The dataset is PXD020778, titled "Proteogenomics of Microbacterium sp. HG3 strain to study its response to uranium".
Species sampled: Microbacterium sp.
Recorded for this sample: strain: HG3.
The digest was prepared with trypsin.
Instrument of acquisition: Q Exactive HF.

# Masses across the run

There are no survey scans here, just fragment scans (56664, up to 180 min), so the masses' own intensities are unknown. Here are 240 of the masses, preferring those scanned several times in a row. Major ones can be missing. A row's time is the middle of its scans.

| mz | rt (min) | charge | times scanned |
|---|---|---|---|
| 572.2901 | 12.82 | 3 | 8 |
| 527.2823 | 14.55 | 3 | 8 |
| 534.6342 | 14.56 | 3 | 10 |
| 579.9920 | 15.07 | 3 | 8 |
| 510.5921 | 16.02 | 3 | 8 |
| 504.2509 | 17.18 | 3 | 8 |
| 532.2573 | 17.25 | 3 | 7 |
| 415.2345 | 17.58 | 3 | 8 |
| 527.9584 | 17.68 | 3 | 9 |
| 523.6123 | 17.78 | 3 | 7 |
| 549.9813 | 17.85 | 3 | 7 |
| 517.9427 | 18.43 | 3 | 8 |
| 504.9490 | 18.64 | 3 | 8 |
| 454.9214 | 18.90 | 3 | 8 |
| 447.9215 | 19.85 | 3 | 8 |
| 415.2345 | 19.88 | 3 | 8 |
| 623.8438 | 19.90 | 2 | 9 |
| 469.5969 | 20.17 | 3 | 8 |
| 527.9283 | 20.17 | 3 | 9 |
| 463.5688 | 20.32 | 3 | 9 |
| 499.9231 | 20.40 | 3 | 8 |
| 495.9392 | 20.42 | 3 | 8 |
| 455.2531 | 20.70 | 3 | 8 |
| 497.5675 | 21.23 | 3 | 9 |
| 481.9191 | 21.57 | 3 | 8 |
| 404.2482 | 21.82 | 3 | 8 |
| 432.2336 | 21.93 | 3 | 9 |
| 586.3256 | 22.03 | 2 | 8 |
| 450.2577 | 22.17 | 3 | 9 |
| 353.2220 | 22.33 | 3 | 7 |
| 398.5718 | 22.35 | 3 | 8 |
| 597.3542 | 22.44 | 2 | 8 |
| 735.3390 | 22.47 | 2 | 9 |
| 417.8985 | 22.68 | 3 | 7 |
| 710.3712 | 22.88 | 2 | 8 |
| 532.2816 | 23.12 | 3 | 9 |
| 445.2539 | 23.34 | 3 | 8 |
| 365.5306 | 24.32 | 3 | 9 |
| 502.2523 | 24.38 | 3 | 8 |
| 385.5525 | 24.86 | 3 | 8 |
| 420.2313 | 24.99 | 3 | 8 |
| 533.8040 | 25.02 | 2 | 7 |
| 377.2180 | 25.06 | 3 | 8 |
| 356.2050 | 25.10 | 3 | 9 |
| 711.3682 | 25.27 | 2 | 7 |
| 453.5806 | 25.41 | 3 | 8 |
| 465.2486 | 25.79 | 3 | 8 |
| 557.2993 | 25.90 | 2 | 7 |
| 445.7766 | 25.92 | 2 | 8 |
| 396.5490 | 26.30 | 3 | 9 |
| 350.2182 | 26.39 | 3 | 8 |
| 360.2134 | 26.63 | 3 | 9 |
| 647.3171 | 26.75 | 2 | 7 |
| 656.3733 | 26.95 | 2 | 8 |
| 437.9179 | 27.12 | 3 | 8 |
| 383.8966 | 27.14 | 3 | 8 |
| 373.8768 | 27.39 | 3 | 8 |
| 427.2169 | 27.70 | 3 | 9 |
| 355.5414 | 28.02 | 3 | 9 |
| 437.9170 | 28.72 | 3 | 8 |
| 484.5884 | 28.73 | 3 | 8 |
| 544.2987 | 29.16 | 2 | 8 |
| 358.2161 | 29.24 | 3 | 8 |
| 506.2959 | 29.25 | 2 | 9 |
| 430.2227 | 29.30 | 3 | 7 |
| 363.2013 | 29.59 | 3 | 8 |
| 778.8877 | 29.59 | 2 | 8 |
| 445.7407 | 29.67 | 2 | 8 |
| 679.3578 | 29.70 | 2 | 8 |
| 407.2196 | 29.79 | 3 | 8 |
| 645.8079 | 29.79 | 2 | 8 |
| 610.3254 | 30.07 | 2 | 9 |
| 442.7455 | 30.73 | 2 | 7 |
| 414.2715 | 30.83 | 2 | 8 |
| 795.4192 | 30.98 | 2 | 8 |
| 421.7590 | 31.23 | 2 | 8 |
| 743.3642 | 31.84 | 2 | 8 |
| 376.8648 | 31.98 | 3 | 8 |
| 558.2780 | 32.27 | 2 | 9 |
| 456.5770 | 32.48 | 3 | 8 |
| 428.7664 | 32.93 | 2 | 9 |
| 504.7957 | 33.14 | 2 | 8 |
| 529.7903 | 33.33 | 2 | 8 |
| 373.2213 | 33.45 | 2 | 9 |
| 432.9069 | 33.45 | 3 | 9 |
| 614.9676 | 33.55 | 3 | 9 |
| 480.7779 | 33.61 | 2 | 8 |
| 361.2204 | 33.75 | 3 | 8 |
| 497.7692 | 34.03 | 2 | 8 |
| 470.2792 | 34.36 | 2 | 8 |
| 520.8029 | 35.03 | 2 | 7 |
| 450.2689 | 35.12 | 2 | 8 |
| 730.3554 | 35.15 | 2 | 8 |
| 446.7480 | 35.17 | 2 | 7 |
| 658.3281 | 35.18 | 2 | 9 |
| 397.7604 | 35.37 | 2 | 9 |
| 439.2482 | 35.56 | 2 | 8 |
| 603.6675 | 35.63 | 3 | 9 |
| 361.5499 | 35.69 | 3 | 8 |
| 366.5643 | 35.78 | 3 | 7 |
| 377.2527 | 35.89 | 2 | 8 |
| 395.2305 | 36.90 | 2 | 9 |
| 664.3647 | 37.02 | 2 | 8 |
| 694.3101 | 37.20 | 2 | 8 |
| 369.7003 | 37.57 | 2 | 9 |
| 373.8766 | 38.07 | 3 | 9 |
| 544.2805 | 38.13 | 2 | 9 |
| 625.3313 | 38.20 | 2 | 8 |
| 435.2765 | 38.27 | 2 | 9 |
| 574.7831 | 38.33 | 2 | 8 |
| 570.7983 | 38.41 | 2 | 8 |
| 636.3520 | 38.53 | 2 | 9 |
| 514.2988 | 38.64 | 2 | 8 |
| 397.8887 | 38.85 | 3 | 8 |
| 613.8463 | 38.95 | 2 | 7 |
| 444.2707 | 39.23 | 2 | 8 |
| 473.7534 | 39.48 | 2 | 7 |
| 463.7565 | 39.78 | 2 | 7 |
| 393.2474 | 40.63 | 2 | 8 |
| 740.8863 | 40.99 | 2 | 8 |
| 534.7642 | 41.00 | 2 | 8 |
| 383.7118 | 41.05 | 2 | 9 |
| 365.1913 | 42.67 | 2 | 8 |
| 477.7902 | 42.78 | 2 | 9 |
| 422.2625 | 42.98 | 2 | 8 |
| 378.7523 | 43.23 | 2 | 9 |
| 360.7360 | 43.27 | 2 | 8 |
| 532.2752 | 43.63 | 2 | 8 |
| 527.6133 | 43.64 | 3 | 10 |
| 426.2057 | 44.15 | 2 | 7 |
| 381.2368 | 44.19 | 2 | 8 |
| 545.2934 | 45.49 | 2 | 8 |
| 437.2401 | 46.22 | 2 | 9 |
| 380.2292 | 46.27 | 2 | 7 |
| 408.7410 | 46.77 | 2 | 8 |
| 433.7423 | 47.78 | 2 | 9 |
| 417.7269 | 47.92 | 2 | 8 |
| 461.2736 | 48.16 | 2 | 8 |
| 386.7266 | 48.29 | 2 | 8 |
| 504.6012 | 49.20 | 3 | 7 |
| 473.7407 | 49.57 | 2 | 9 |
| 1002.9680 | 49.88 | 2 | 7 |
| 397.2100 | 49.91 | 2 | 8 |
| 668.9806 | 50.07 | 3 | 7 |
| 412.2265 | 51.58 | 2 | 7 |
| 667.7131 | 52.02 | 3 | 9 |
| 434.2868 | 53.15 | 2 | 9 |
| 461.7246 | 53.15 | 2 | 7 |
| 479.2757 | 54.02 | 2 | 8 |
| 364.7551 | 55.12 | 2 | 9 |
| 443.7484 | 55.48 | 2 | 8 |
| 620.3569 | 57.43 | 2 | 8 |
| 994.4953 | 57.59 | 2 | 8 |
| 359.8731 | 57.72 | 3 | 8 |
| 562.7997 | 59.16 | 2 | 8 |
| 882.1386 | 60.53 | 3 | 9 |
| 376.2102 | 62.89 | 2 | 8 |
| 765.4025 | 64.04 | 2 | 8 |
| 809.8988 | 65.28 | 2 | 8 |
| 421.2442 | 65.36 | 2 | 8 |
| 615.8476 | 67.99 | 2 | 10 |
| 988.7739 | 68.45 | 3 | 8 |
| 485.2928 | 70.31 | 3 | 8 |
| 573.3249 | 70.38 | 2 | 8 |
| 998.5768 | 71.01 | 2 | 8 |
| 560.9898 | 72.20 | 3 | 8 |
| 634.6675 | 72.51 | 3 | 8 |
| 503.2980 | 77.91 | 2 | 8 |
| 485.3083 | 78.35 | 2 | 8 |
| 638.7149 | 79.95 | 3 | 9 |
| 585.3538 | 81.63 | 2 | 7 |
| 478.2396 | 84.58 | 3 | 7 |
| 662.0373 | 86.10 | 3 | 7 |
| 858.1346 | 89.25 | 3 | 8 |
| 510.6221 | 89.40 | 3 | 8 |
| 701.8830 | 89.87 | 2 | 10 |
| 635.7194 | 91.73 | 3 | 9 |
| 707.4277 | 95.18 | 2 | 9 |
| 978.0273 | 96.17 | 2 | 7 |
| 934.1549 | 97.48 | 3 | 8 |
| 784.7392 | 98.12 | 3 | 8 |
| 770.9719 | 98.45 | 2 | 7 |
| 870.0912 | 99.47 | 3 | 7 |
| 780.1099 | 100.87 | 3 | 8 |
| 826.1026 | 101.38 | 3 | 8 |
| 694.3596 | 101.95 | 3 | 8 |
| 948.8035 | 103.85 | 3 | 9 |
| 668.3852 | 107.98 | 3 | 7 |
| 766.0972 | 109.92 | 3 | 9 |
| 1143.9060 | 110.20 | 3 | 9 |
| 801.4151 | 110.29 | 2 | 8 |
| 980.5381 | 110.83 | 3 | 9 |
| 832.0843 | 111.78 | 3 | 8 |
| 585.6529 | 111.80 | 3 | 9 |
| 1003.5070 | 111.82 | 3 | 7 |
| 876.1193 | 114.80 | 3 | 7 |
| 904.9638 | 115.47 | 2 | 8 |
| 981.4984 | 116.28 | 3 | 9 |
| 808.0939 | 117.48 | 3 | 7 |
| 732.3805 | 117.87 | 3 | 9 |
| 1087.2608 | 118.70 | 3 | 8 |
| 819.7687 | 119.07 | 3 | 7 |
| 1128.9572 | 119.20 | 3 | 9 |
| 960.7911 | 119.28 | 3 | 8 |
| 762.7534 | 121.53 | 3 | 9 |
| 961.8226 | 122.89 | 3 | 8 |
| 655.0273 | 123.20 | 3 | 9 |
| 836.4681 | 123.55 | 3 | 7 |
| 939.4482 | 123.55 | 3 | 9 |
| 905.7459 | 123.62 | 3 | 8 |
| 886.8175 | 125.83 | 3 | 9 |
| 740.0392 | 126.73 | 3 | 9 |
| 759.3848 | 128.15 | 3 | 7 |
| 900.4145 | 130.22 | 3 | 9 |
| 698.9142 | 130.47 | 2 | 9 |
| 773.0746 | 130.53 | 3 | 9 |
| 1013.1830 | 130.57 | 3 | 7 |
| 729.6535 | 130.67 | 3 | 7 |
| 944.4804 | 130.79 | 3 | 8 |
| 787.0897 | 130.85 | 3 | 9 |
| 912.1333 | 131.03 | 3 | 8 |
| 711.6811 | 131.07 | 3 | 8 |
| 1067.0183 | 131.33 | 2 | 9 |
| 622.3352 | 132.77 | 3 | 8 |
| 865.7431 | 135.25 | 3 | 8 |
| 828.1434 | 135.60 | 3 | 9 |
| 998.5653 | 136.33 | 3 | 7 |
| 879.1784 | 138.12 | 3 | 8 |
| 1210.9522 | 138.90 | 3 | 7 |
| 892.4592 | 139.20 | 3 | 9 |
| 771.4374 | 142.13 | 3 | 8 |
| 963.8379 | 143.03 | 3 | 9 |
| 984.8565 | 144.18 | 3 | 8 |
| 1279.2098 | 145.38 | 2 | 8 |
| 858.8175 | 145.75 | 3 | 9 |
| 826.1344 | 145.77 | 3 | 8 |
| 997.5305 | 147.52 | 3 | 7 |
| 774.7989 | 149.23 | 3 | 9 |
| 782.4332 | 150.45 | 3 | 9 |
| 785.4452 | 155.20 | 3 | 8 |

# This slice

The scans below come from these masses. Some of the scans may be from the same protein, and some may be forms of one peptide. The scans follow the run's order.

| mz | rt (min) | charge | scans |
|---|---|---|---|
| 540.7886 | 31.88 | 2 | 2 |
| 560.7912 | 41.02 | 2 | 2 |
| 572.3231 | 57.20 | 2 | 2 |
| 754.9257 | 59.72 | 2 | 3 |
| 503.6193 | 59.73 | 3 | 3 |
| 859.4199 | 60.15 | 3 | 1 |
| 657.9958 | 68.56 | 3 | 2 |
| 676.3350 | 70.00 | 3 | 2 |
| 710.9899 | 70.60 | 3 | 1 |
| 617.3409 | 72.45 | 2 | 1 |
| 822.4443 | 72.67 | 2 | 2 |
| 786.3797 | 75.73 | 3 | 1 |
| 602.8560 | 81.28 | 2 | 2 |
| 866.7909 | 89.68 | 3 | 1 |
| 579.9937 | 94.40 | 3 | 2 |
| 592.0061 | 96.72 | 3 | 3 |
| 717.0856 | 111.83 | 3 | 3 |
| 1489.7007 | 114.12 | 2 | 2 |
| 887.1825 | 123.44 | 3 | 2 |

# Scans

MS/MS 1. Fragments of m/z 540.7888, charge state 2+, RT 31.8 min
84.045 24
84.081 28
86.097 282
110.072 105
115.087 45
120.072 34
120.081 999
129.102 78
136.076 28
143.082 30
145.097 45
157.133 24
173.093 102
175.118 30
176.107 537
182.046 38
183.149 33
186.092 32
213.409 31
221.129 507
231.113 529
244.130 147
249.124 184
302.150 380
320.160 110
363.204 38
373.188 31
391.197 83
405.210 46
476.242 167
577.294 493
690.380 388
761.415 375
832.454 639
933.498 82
Peptide: FTAALTATRE - 99%
Explained peaks:
84.045 24 imm E-H2O
84.081 28 none
86.097 282 imm L/I
110.072 105 none
115.087 45 int. AA-CO
120.072 34 none
120.081 999 imm F
129.102 78 none
136.076 28 none
143.082 30 int. AA
145.097 45 int. TA-CO
157.133 24 none
173.093 102 int. TA
175.118 30 none
176.107 537 none
182.046 38 none
183.149 33 none
186.092 32 none
213.409 31 none
221.129 507 a2
231.113 529 b2-H2O
244.130 147 int. TAA
249.124 184 b2
302.150 380 b3-H2O
320.160 110 b3
363.204 38 a4
373.188 31 b4-H2O
391.197 83 b4
405.210 46 y3
476.242 167 y4
577.294 493 y5
690.380 388 y6
761.415 375 y7
832.454 639 y8
933.498 82 none

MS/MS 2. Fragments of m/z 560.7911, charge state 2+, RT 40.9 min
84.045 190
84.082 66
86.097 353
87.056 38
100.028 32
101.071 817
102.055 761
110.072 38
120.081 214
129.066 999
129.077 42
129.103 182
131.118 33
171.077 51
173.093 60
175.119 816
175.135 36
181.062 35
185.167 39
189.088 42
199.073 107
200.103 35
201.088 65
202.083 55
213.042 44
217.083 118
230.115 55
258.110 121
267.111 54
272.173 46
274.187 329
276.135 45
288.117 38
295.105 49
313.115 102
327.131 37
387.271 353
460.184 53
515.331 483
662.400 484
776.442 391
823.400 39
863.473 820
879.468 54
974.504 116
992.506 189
Peptide: GAESNFQLVR - 99%
Source protein: Type I methionyl aminopeptidase (map, A0ACD4B3R9, Microbacterium maritypicum)
Explained peaks:
84.045 190 imm E-H2O
84.082 66 none
86.097 353 imm L/I
87.056 38 imm N
100.028 32 none
101.071 817 a2
102.055 761 imm E
110.072 38 none
120.081 214 imm F
129.066 999 b2
129.077 42 none
129.103 182 none
131.118 33 none
171.077 51 none
173.093 60 int. AE-CO
175.119 816 y1
175.135 36 none
181.062 35 none
185.167 39 none
189.088 42 int. ES-CO
199.073 107 int. ES-H2O
200.103 35 none
201.088 65 int. AE
202.083 55 int. SN
213.042 44 none
217.083 118 int. ES
230.115 55 a3
258.110 121 b3
267.111 54 none
272.173 46 none
274.187 329 y2
276.135 45 int. FQ
288.117 38 int. AES
295.105 49 none
313.115 102 none
327.131 37 b4-H2O
387.271 353 y3
460.184 53 none
515.331 483 y4
662.400 484 y5
776.442 391 y6
823.400 39 none
863.473 820 y7
879.468 54 none
974.504 116 y8-H2O
992.506 189 none

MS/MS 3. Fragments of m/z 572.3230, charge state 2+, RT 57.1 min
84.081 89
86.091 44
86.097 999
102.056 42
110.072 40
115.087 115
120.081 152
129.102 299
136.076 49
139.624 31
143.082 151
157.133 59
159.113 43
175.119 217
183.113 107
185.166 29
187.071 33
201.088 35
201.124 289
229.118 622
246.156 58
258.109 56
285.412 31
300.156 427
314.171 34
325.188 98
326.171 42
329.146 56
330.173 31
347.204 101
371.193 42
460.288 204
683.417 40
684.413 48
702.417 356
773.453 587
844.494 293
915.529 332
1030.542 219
Peptide: LDAAAELITAR - 99%
Explained peaks:
84.081 89 none
86.091 44 none
86.097 999 imm L/I
102.056 42 imm E
110.072 40 none
115.087 115 int. AA-CO
120.081 152 none
129.102 299 none
136.076 49 none
139.624 31 none
143.082 151 int. AA
157.133 59 none
159.113 43 none
175.119 217 y1
183.113 107 none
185.166 29 none
187.071 33 int. DA
201.088 35 int. AE
201.124 289 a2
229.118 622 b2
246.156 58 y2
258.109 56 int. DAA
285.412 31 none
300.156 427 b3
314.171 34 int. AEL
325.188 98 none
326.171 42 none
329.146 56 int. DAAA
330.173 31 none
347.204 101 y3
371.193 42 b4
460.288 204 y4
683.417 40 none
684.413 48 none
702.417 356 y6
773.453 587 y7
844.494 293 y8
915.529 332 y9
1030.542 219 none

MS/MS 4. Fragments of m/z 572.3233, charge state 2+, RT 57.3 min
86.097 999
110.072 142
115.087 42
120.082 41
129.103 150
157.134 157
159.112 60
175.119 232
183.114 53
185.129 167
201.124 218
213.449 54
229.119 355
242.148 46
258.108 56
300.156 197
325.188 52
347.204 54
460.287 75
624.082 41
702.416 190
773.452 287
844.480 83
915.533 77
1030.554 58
Same precursor as scan 3 and at about the same time. Shared peaks include scan 3's b2, b3, y1, y3, y4, y6, y7 and y9.
Peptide: LDAAAELITAR - 99%
Explained peaks:
86.097 999 imm L/I
110.072 142 none
115.087 42 none
120.082 41 none
129.103 150 none
157.134 157 none
159.112 60 none
175.119 232 y1
183.114 53 none
185.129 167 none
201.124 218 a2
213.449 54 none
229.119 355 b2
242.148 46 none
258.108 56 int. DAA
300.156 197 b3
325.188 52 none
347.204 54 y3
460.287 75 y4
624.082 41 none
702.416 190 y6
773.452 287 y7
844.480 83 none
915.533 77 y9
1030.554 58 y10

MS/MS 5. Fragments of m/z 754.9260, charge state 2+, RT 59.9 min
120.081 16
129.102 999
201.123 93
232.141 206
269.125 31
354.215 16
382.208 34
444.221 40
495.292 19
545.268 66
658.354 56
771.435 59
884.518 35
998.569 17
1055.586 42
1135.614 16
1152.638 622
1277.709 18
Peptide: DIKPGNLLITPDGR - 99%
Source protein: non-specific serine/threonine protein kinase (MLI01_01250, A0A4Y4B424, Microbacterium maritypicum)
Explained peaks:
120.081 16 none
129.102 999 none
201.123 93 a2
232.141 206 y2
269.125 31 int. PGN
354.215 16 none
382.208 34 int. PGNL
444.221 40 y4
495.292 19 int. PGNLL
545.268 66 y5
658.354 56 y6
771.435 59 y7
884.518 35 y8
998.569 17 y9
1055.586 42 y10
1135.614 16 y11-NH3
1152.638 622 y11
1277.709 18 b12

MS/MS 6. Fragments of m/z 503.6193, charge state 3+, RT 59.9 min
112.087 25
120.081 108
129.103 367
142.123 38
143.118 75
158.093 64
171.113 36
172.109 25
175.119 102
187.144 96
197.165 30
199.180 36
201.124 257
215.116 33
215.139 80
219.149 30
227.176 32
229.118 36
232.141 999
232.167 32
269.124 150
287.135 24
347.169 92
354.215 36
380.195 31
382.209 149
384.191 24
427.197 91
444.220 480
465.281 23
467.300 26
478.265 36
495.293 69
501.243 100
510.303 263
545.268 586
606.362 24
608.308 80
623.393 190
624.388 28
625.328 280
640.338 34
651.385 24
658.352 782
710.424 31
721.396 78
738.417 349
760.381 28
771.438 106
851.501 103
The same neutral mass as scan 5, at another charge and at about the same time. Shared peaks include scan 5's y2, y4, y5, y6 and y7.
Peptide: DIKPGNLLITPDGR - 99%
Source protein: non-specific serine/threonine protein kinase (MLI01_01250, A0A4Y4B424, Microbacterium maritypicum)
Explained peaks:
112.087 25 imm R-NH3
120.081 108 none
129.103 367 none
142.123 38 none
143.118 75 none
158.093 64 y1-NH3
171.113 36 none
172.109 25 none
175.119 102 y1
187.144 96 int. IT-CO
197.165 30 none
199.180 36 int. LL-CO
201.124 257 a2
215.116 33 y2-NH3
215.139 80 int. IT
219.149 30 none
227.176 32 int. LL
229.118 36 b2
232.141 999 y2
232.167 32 none
269.124 150 int. PGN
287.135 24 none
347.169 92 y3
354.215 36 none
380.195 31 none
382.209 149 int. PGNL
384.191 24 none
427.197 91 y4-NH3
444.220 480 y4
465.281 23 y13 3+
467.300 26 none
478.265 36 none
495.293 69 int. PGNLL
501.243 100 none
510.303 263 none
545.268 586 y5
606.362 24 none
608.308 80 b6-NH3
623.393 190 none
624.388 28 none
625.328 280 b6
640.338 34 y6-H2O
651.385 24 none
658.352 782 y6
710.424 31 a7
721.396 78 b7-NH3
738.417 349 b7
760.381 28 none
771.438 106 y7
851.501 103 b8

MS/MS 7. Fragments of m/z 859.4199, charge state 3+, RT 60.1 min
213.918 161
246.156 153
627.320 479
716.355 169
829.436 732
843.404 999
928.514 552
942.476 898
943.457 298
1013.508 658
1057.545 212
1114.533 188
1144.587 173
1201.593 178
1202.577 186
Peptide: IREDTTLVESSSGSTAVSEAYFAR - 99%
Source protein: PLP-dependent cysteine synthase family protein (NMQ05_16115, A0ACD4B5K6, Microbacterium maritypicum)
Explained peaks:
213.918 161 none
246.156 153 y2
627.320 479 y5
716.355 169 b6
829.436 732 b7
843.404 999 y7
928.514 552 b8
942.476 898 y8
943.457 298 none
1013.508 658 y9
1057.545 212 b9
1114.533 188 y10
1144.587 173 b10
1201.593 178 y11
1202.577 186 none

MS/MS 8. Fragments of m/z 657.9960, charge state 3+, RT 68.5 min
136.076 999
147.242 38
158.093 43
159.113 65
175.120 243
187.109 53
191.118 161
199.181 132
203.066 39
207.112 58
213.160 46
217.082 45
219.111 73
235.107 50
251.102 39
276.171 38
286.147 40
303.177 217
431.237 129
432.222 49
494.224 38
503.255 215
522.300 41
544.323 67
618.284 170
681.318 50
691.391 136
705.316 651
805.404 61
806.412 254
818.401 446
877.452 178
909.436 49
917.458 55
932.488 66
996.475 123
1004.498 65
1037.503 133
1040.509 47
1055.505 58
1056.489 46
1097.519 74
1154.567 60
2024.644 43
Peptide: FKEISEAYSVLSDAEQR - 99%
Explained peaks:
136.076 999 imm Y
147.242 38 none
158.093 43 y1-NH3
159.113 65 int. SV-CO
175.120 243 y1
187.109 53 int. SV
191.118 161 none
199.181 132 none
203.066 39 int. SD
207.112 58 int. AY-CO
213.160 46 int. VL
217.082 45 int. SE
219.111 73 none
235.107 50 int. AY
251.102 39 int. YS
276.171 38 b2
286.147 40 y2-NH3
303.177 217 y2
431.237 129 none
432.222 49 y3
494.224 38 none
503.255 215 y4
522.300 41 none
544.323 67 none
618.284 170 y5
681.318 50 none
691.391 136 none
705.316 651 y6
805.404 61 b7
806.412 254 none
818.401 446 y7
877.452 178 none
909.436 49 none
917.458 55 y8
932.488 66 none
996.475 123 none
1004.498 65 y9
1037.503 133 b9-H2O
1040.509 47 none
1055.505 58 b9
1056.489 46 none
1097.519 74 none
1154.567 60 b10
2024.644 43 none
Looks chimeric with: LLGHTPPTDYADFLQQR/3 at m/z 658.00, with y3 431.237, b5 522.300, y4 544.323, y5 691.391, y6 806.412, y7 877.452, b9 932.488, y8 1040.509

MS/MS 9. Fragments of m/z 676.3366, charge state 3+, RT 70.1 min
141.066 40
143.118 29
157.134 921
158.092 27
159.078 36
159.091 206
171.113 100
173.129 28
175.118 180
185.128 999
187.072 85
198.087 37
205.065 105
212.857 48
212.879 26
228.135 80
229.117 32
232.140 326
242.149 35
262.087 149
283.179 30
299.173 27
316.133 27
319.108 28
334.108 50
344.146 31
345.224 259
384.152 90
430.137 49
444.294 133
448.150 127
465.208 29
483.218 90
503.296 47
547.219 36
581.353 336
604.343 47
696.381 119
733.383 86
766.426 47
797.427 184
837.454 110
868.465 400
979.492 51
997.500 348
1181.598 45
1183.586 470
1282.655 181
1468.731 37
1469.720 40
Peptide: IAIGGM(+15.99)GEVWEATDHVIGR - 99%
Source protein: non-specific serine/threonine protein kinase (MLI01_01250, A0A4Y4B424, Microbacterium maritypicum)
Explained peaks:
141.066 40 none
143.118 29 int. IG-CO
157.134 921 a2
158.092 27 y1-NH3
159.078 36 int. GE-CO
159.091 206 imm W
171.113 100 int. IG
173.129 28 none
175.118 180 y1
185.128 999 b2
187.072 85 int. GE
198.087 37 none
205.065 105 int. GM(+15.99)
212.857 48 none
212.879 26 none
228.135 80 int. IGG
229.117 32 int. EV
232.140 326 y2
242.149 35 int. AIG
262.087 149 int. GGM(+15.99)
283.179 30 none
299.173 27 int. AIGG
316.133 27 none
319.108 28 int. GGM(+15.99)G
334.108 50 int. M(+15.99)GE
344.146 31 none
345.224 259 y3
384.152 90 none
430.137 49 none
444.294 133 y4
448.150 127 none
465.208 29 none
483.218 90 none
503.296 47 none
547.219 36 none
581.353 336 y5
604.343 47 none
696.381 119 y6
733.383 86 none
766.426 47 none
797.427 184 y7
837.454 110 none
868.465 400 y8
979.492 51 y9-H2O
997.500 348 y9
1181.598 45 none
1183.586 470 y10
1282.655 181 y11
1468.731 37 y13
1469.720 40 none

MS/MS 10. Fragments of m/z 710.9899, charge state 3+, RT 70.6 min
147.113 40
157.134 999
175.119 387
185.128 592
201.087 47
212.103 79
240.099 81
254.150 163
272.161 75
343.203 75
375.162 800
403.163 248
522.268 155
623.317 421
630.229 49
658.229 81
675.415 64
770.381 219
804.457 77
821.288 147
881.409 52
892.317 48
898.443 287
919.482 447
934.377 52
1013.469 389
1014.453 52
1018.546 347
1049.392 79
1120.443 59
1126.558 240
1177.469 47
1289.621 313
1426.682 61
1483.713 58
Peptide: LASDC(+57.02)TGHYLDQFTFAER - 99%
Source protein: PLP-dependent cysteine synthase family protein (NMQ05_16115, A0ACD4B5K6, Microbacterium maritypicum)
Explained peaks:
147.113 40 none
157.134 999 a2
175.119 387 y1
185.128 592 b2
201.087 47 int. AE
212.103 79 none
240.099 81 none
254.150 163 b3-H2O
272.161 75 b3
343.203 75 none
375.162 800 none
403.163 248 none
522.268 155 y4
623.317 421 y5
630.229 49 none
658.229 81 none
675.415 64 none
770.381 219 y6
804.457 77 none
821.288 147 none
881.409 52 y7-NH3
892.317 48 none
898.443 287 y7
919.482 447 none
934.377 52 none
1013.469 389 y8
1014.453 52 none
1018.546 347 none
1049.392 79 none
1120.443 59 none
1126.558 240 y9
1177.469 47 none
1289.621 313 y10
1426.682 61 y11
1483.713 58 y12

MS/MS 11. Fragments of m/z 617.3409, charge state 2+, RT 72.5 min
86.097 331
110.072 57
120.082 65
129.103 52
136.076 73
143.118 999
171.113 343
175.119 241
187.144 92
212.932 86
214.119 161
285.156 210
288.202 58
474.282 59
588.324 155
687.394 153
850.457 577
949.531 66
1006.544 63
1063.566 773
Peptide: AVGGVYVNWIR - 99%
Explained peaks:
86.097 331 imm L/I
110.072 57 none
120.082 65 none
129.103 52 none
136.076 73 imm Y
143.118 999 a2
171.113 343 b2
175.119 241 y1
187.144 92 none
212.932 86 none
214.119 161 int. VN
285.156 210 b4
288.202 58 y2
474.282 59 y3
588.324 155 y4
687.394 153 y5
850.457 577 y6
949.531 66 y7
1006.544 63 y8
1063.566 773 y9

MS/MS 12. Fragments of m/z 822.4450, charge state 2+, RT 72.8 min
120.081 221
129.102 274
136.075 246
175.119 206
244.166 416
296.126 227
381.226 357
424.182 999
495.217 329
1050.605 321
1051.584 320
Peptide: (-17.03)-QPSAGAVNEILTVHPK - 90%
Source protein: Cell division protein SepF (sepF, A0ACD4BAF6, Microbacterium maritypicum)
Explained peaks:
120.081 221 none
129.102 274 y1-H2O
136.075 246 none
175.119 206 none
244.166 416 y2
296.126 227 b3
381.226 357 y3
424.182 999 b5
495.217 329 b6
1050.605 321 y9
1051.584 320 none

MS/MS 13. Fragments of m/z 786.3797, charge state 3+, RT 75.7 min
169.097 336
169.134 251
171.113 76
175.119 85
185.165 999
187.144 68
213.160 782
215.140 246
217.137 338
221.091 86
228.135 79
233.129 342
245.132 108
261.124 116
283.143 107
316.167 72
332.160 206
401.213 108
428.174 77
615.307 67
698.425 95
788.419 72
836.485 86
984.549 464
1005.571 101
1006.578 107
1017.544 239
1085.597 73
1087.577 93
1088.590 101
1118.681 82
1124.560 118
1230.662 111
Peptide: APYFDGMTM(+15.99)ELTPVKDIEGAR - 50%; alternatively APYFDGM(+15.99)TMELTPVKDIEGAR - 40%
Localization is not certain.
Explained peaks for the leading candidate:
169.097 336 b2
169.134 251 none
171.113 76 none
175.119 85 y1
185.165 999 none
187.144 68 none
213.160 782 none
215.140 246 none
217.137 338 none
221.091 86 none
228.135 79 none
233.129 342 none
245.132 108 none
261.124 116 none
283.143 107 none
316.167 72 none
332.160 206 b3
401.213 108 none
428.174 77 none
615.307 67 none
698.425 95 none
788.419 72 y7
836.485 86 none
984.549 464 y9
1005.571 101 none
1006.578 107 none
1017.544 239 none
1085.597 73 y10
1087.577 93 none
1088.590 101 none
1118.681 82 none
1124.560 118 none
1230.662 111 none

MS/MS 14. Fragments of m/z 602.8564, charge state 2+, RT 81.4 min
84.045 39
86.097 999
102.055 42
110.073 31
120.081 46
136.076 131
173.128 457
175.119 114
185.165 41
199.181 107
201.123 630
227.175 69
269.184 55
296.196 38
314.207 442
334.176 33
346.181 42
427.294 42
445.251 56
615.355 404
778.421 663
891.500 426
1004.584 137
Peptide: SLILYGLVNGR - 70%; alternatively SLLLYGLVNGR - 30%
The sequence fits with Ile and with Leu.
Source protein: PLP-dependent cysteine synthase family protein (NMQ05_16115, A0ACD4B5K6, Microbacterium maritypicum)
Explained peaks for the leading candidate:
84.045 39 none
86.097 999 imm L/I
102.055 42 none
110.073 31 none
120.081 46 none
136.076 131 imm Y
173.128 457 a2
175.119 114 y1
185.165 41 none
199.181 107 int. LI-CO
201.123 630 b2
227.175 69 int. LI
269.184 55 none
296.196 38 b3-H2O
314.207 442 b3
334.176 33 int. LYG
346.181 42 y3
427.294 42 b4
445.251 56 y4
615.355 404 y6
778.421 663 y7
891.500 426 y8
1004.584 137 y9

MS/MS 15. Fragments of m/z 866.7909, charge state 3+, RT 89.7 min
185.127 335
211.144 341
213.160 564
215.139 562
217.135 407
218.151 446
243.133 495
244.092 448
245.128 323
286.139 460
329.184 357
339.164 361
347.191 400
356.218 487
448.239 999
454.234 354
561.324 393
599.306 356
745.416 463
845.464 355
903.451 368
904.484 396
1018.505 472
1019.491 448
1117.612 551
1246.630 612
Peptide: unidentified
Seems to contain ions of: SDSPLVGTGMEGYTAIDAGDVITAEK/3 at m/z 866.41, with y3 347.191, y4 448.239, y5 561.324, b6 599.306, y10 1018.505

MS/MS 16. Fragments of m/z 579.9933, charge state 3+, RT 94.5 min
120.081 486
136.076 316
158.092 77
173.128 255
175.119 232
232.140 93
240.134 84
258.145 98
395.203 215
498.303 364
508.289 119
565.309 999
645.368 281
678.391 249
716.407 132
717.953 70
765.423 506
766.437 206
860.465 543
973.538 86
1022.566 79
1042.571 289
Peptide: RLIDFASGLSLGLYGR - 99%
Source protein: Cell division protein SepF (sepF, A0ACD4BAF6, Microbacterium maritypicum)
Explained peaks:
120.081 486 imm F
136.076 316 imm Y
158.092 77 y1-NH3
173.128 255 none
175.119 232 y1
232.140 93 y2
240.134 84 int. SGL-H2O
258.145 98 int. SGL
395.203 215 y3
498.303 364 b4
508.289 119 y4
565.309 999 y5
645.368 281 b5
678.391 249 y6
716.407 132 b6
717.953 70 none
765.423 506 y7
766.437 206 none
860.465 543 b8
973.538 86 b9
1022.566 79 y10
1042.571 289 b10-H2O

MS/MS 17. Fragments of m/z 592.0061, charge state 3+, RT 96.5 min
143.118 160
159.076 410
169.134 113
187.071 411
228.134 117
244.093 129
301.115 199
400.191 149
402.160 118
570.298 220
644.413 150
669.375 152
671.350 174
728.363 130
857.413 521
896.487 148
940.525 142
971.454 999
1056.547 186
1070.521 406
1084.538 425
Peptide: no peptide assigned

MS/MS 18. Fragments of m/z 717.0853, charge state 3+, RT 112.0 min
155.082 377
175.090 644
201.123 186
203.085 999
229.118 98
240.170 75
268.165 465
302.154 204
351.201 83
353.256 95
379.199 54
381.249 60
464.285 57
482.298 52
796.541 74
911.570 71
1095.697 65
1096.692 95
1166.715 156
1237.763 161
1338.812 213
Peptide: AMVEPGLITAAALDAVRPLIK - 90%
Source protein: Type I methionyl aminopeptidase (map, A0ACD4B3R9, Microbacterium maritypicum)
Explained peaks:
155.082 377 int. PG
175.090 644 a2
201.123 186 int. VE-CO
203.085 999 b2
229.118 98 int. VE
240.170 75 none
268.165 465 int. PGL
302.154 204 b3
351.201 83 none
353.256 95 none
379.199 54 none
381.249 60 int. PGLI
464.285 57 none
482.298 52 int. PGLIT
796.541 74 y7
911.570 71 y8
1095.697 65 y10
1096.692 95 none
1166.715 156 none
1237.763 161 y12
1338.812 213 y13

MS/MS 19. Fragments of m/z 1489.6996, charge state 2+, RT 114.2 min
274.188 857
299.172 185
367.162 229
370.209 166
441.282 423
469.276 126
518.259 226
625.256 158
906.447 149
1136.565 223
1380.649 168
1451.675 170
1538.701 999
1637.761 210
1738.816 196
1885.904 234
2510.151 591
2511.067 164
Peptide: AVAGGLPGPDEEFTVSAEDTEQFIEDVR - 90%
Explained peaks:
274.188 857 y2
299.172 185 b4
367.162 229 int. PGPD
370.209 166 none
441.282 423 a6
469.276 126 b6
518.259 226 y4
625.256 158 none
906.447 149 none
1136.565 223 y9
1380.649 168 y11
1451.675 170 y12
1538.701 999 y13
1637.761 210 y14
1738.816 196 y15
1885.904 234 y16
2510.151 591 y22
2511.067 164 none

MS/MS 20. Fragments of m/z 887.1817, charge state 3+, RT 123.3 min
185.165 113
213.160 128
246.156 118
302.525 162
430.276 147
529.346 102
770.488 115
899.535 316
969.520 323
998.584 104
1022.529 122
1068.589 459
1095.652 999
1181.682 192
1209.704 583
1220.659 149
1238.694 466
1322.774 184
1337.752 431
Peptide: LVAFTHVSNVLGVINPVEQLVALAR - 99%
Explained peaks:
185.165 113 a2
213.160 128 b2
246.156 118 y2
302.525 162 none
430.276 147 y4
529.346 102 y5
770.488 115 y7
899.535 316 y8
969.520 323 b9
998.584 104 y9
1022.529 122 none
1068.589 459 b10
1095.652 999 y10
1181.682 192 b11
1209.704 583 y11
1220.659 149 b12-H2O
1238.694 466 b12
1322.774 184 y12
1337.752 431 b13

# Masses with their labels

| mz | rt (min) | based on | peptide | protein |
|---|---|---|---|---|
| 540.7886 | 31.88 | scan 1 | FTAALTATRE | - |
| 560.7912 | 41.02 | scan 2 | GAESNFQLVR | map |
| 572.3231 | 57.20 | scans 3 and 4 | LDAAAELITAR | - |
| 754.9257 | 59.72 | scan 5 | DIKPGNLLITPDGR | non-specific serine/threonine protein kinase (A0A4Y4B424) |
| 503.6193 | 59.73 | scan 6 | DIKPGNLLITPDGR | non-specific serine/threonine protein kinase (A0A4Y4B424) |
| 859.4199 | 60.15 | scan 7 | IREDTTLVESSSGSTAVSEAYFAR | PLP-dependent cysteine synthase family protein (A0ACD4B5K6) |
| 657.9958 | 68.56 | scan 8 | FKEISEAYSVLSDAEQR | - |
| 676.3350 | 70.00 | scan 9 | IAIGGM(+15.99)GEVWEATDHVIGR | non-specific serine/threonine protein kinase (A0A4Y4B424) |
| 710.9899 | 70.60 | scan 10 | LASDC(+57.02)TGHYLDQFTFAER | PLP-dependent cysteine synthase family protein (A0ACD4B5K6) |
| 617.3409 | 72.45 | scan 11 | AVGGVYVNWIR | - |
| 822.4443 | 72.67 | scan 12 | (-17.03)-QPSAGAVNEILTVHPK | sepF |
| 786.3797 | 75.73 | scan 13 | APYFDGMTM(+15.99)ELTPVKDIEGAR (site uncertain) | - |
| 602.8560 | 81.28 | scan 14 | SLILYGLVNGR (I or L uncertain) | PLP-dependent cysteine synthase family protein (A0ACD4B5K6) |
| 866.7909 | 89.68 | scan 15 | unassigned | - |
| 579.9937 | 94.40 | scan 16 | RLIDFASGLSLGLYGR | sepF |
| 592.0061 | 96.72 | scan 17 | unassigned | - |
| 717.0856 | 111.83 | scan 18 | AMVEPGLITAAALDAVRPLIK | map |
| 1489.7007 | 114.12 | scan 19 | AVAGGLPGPDEEFTVSAEDTEQFIEDVR | - |
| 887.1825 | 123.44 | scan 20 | LVAFTHVSNVLGVINPVEQLVALAR | - |

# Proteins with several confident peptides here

- Scans 2 and 18: 2 peptides of Type I methionyl aminopeptidase (map, A0ACD4B3R9, Microbacterium maritypicum). These scans cover residues 15-35 and 55-64 of its 283 residues.
- Scans 5, 6 and 9: 2 peptides of non-specific serine/threonine protein kinase (MLI01_01250, A0A4Y4B424, Microbacterium maritypicum). These scans cover residues 19-37 and 136-149 of its 578 residues.
- Scans 7, 10 and 14: 3 peptides of PLP-dependent cysteine synthase family protein (NMQ05_16115, A0ACD4B5K6, Microbacterium maritypicum). These scans cover residues 57-91 and 136-153 of its 352 residues.
- Scans 12 and 16: 2 peptides of Cell division protein SepF (sepF, A0ACD4BAF6, Microbacterium maritypicum). These scans cover residues 58-73 and 105-120 of its 157 residues.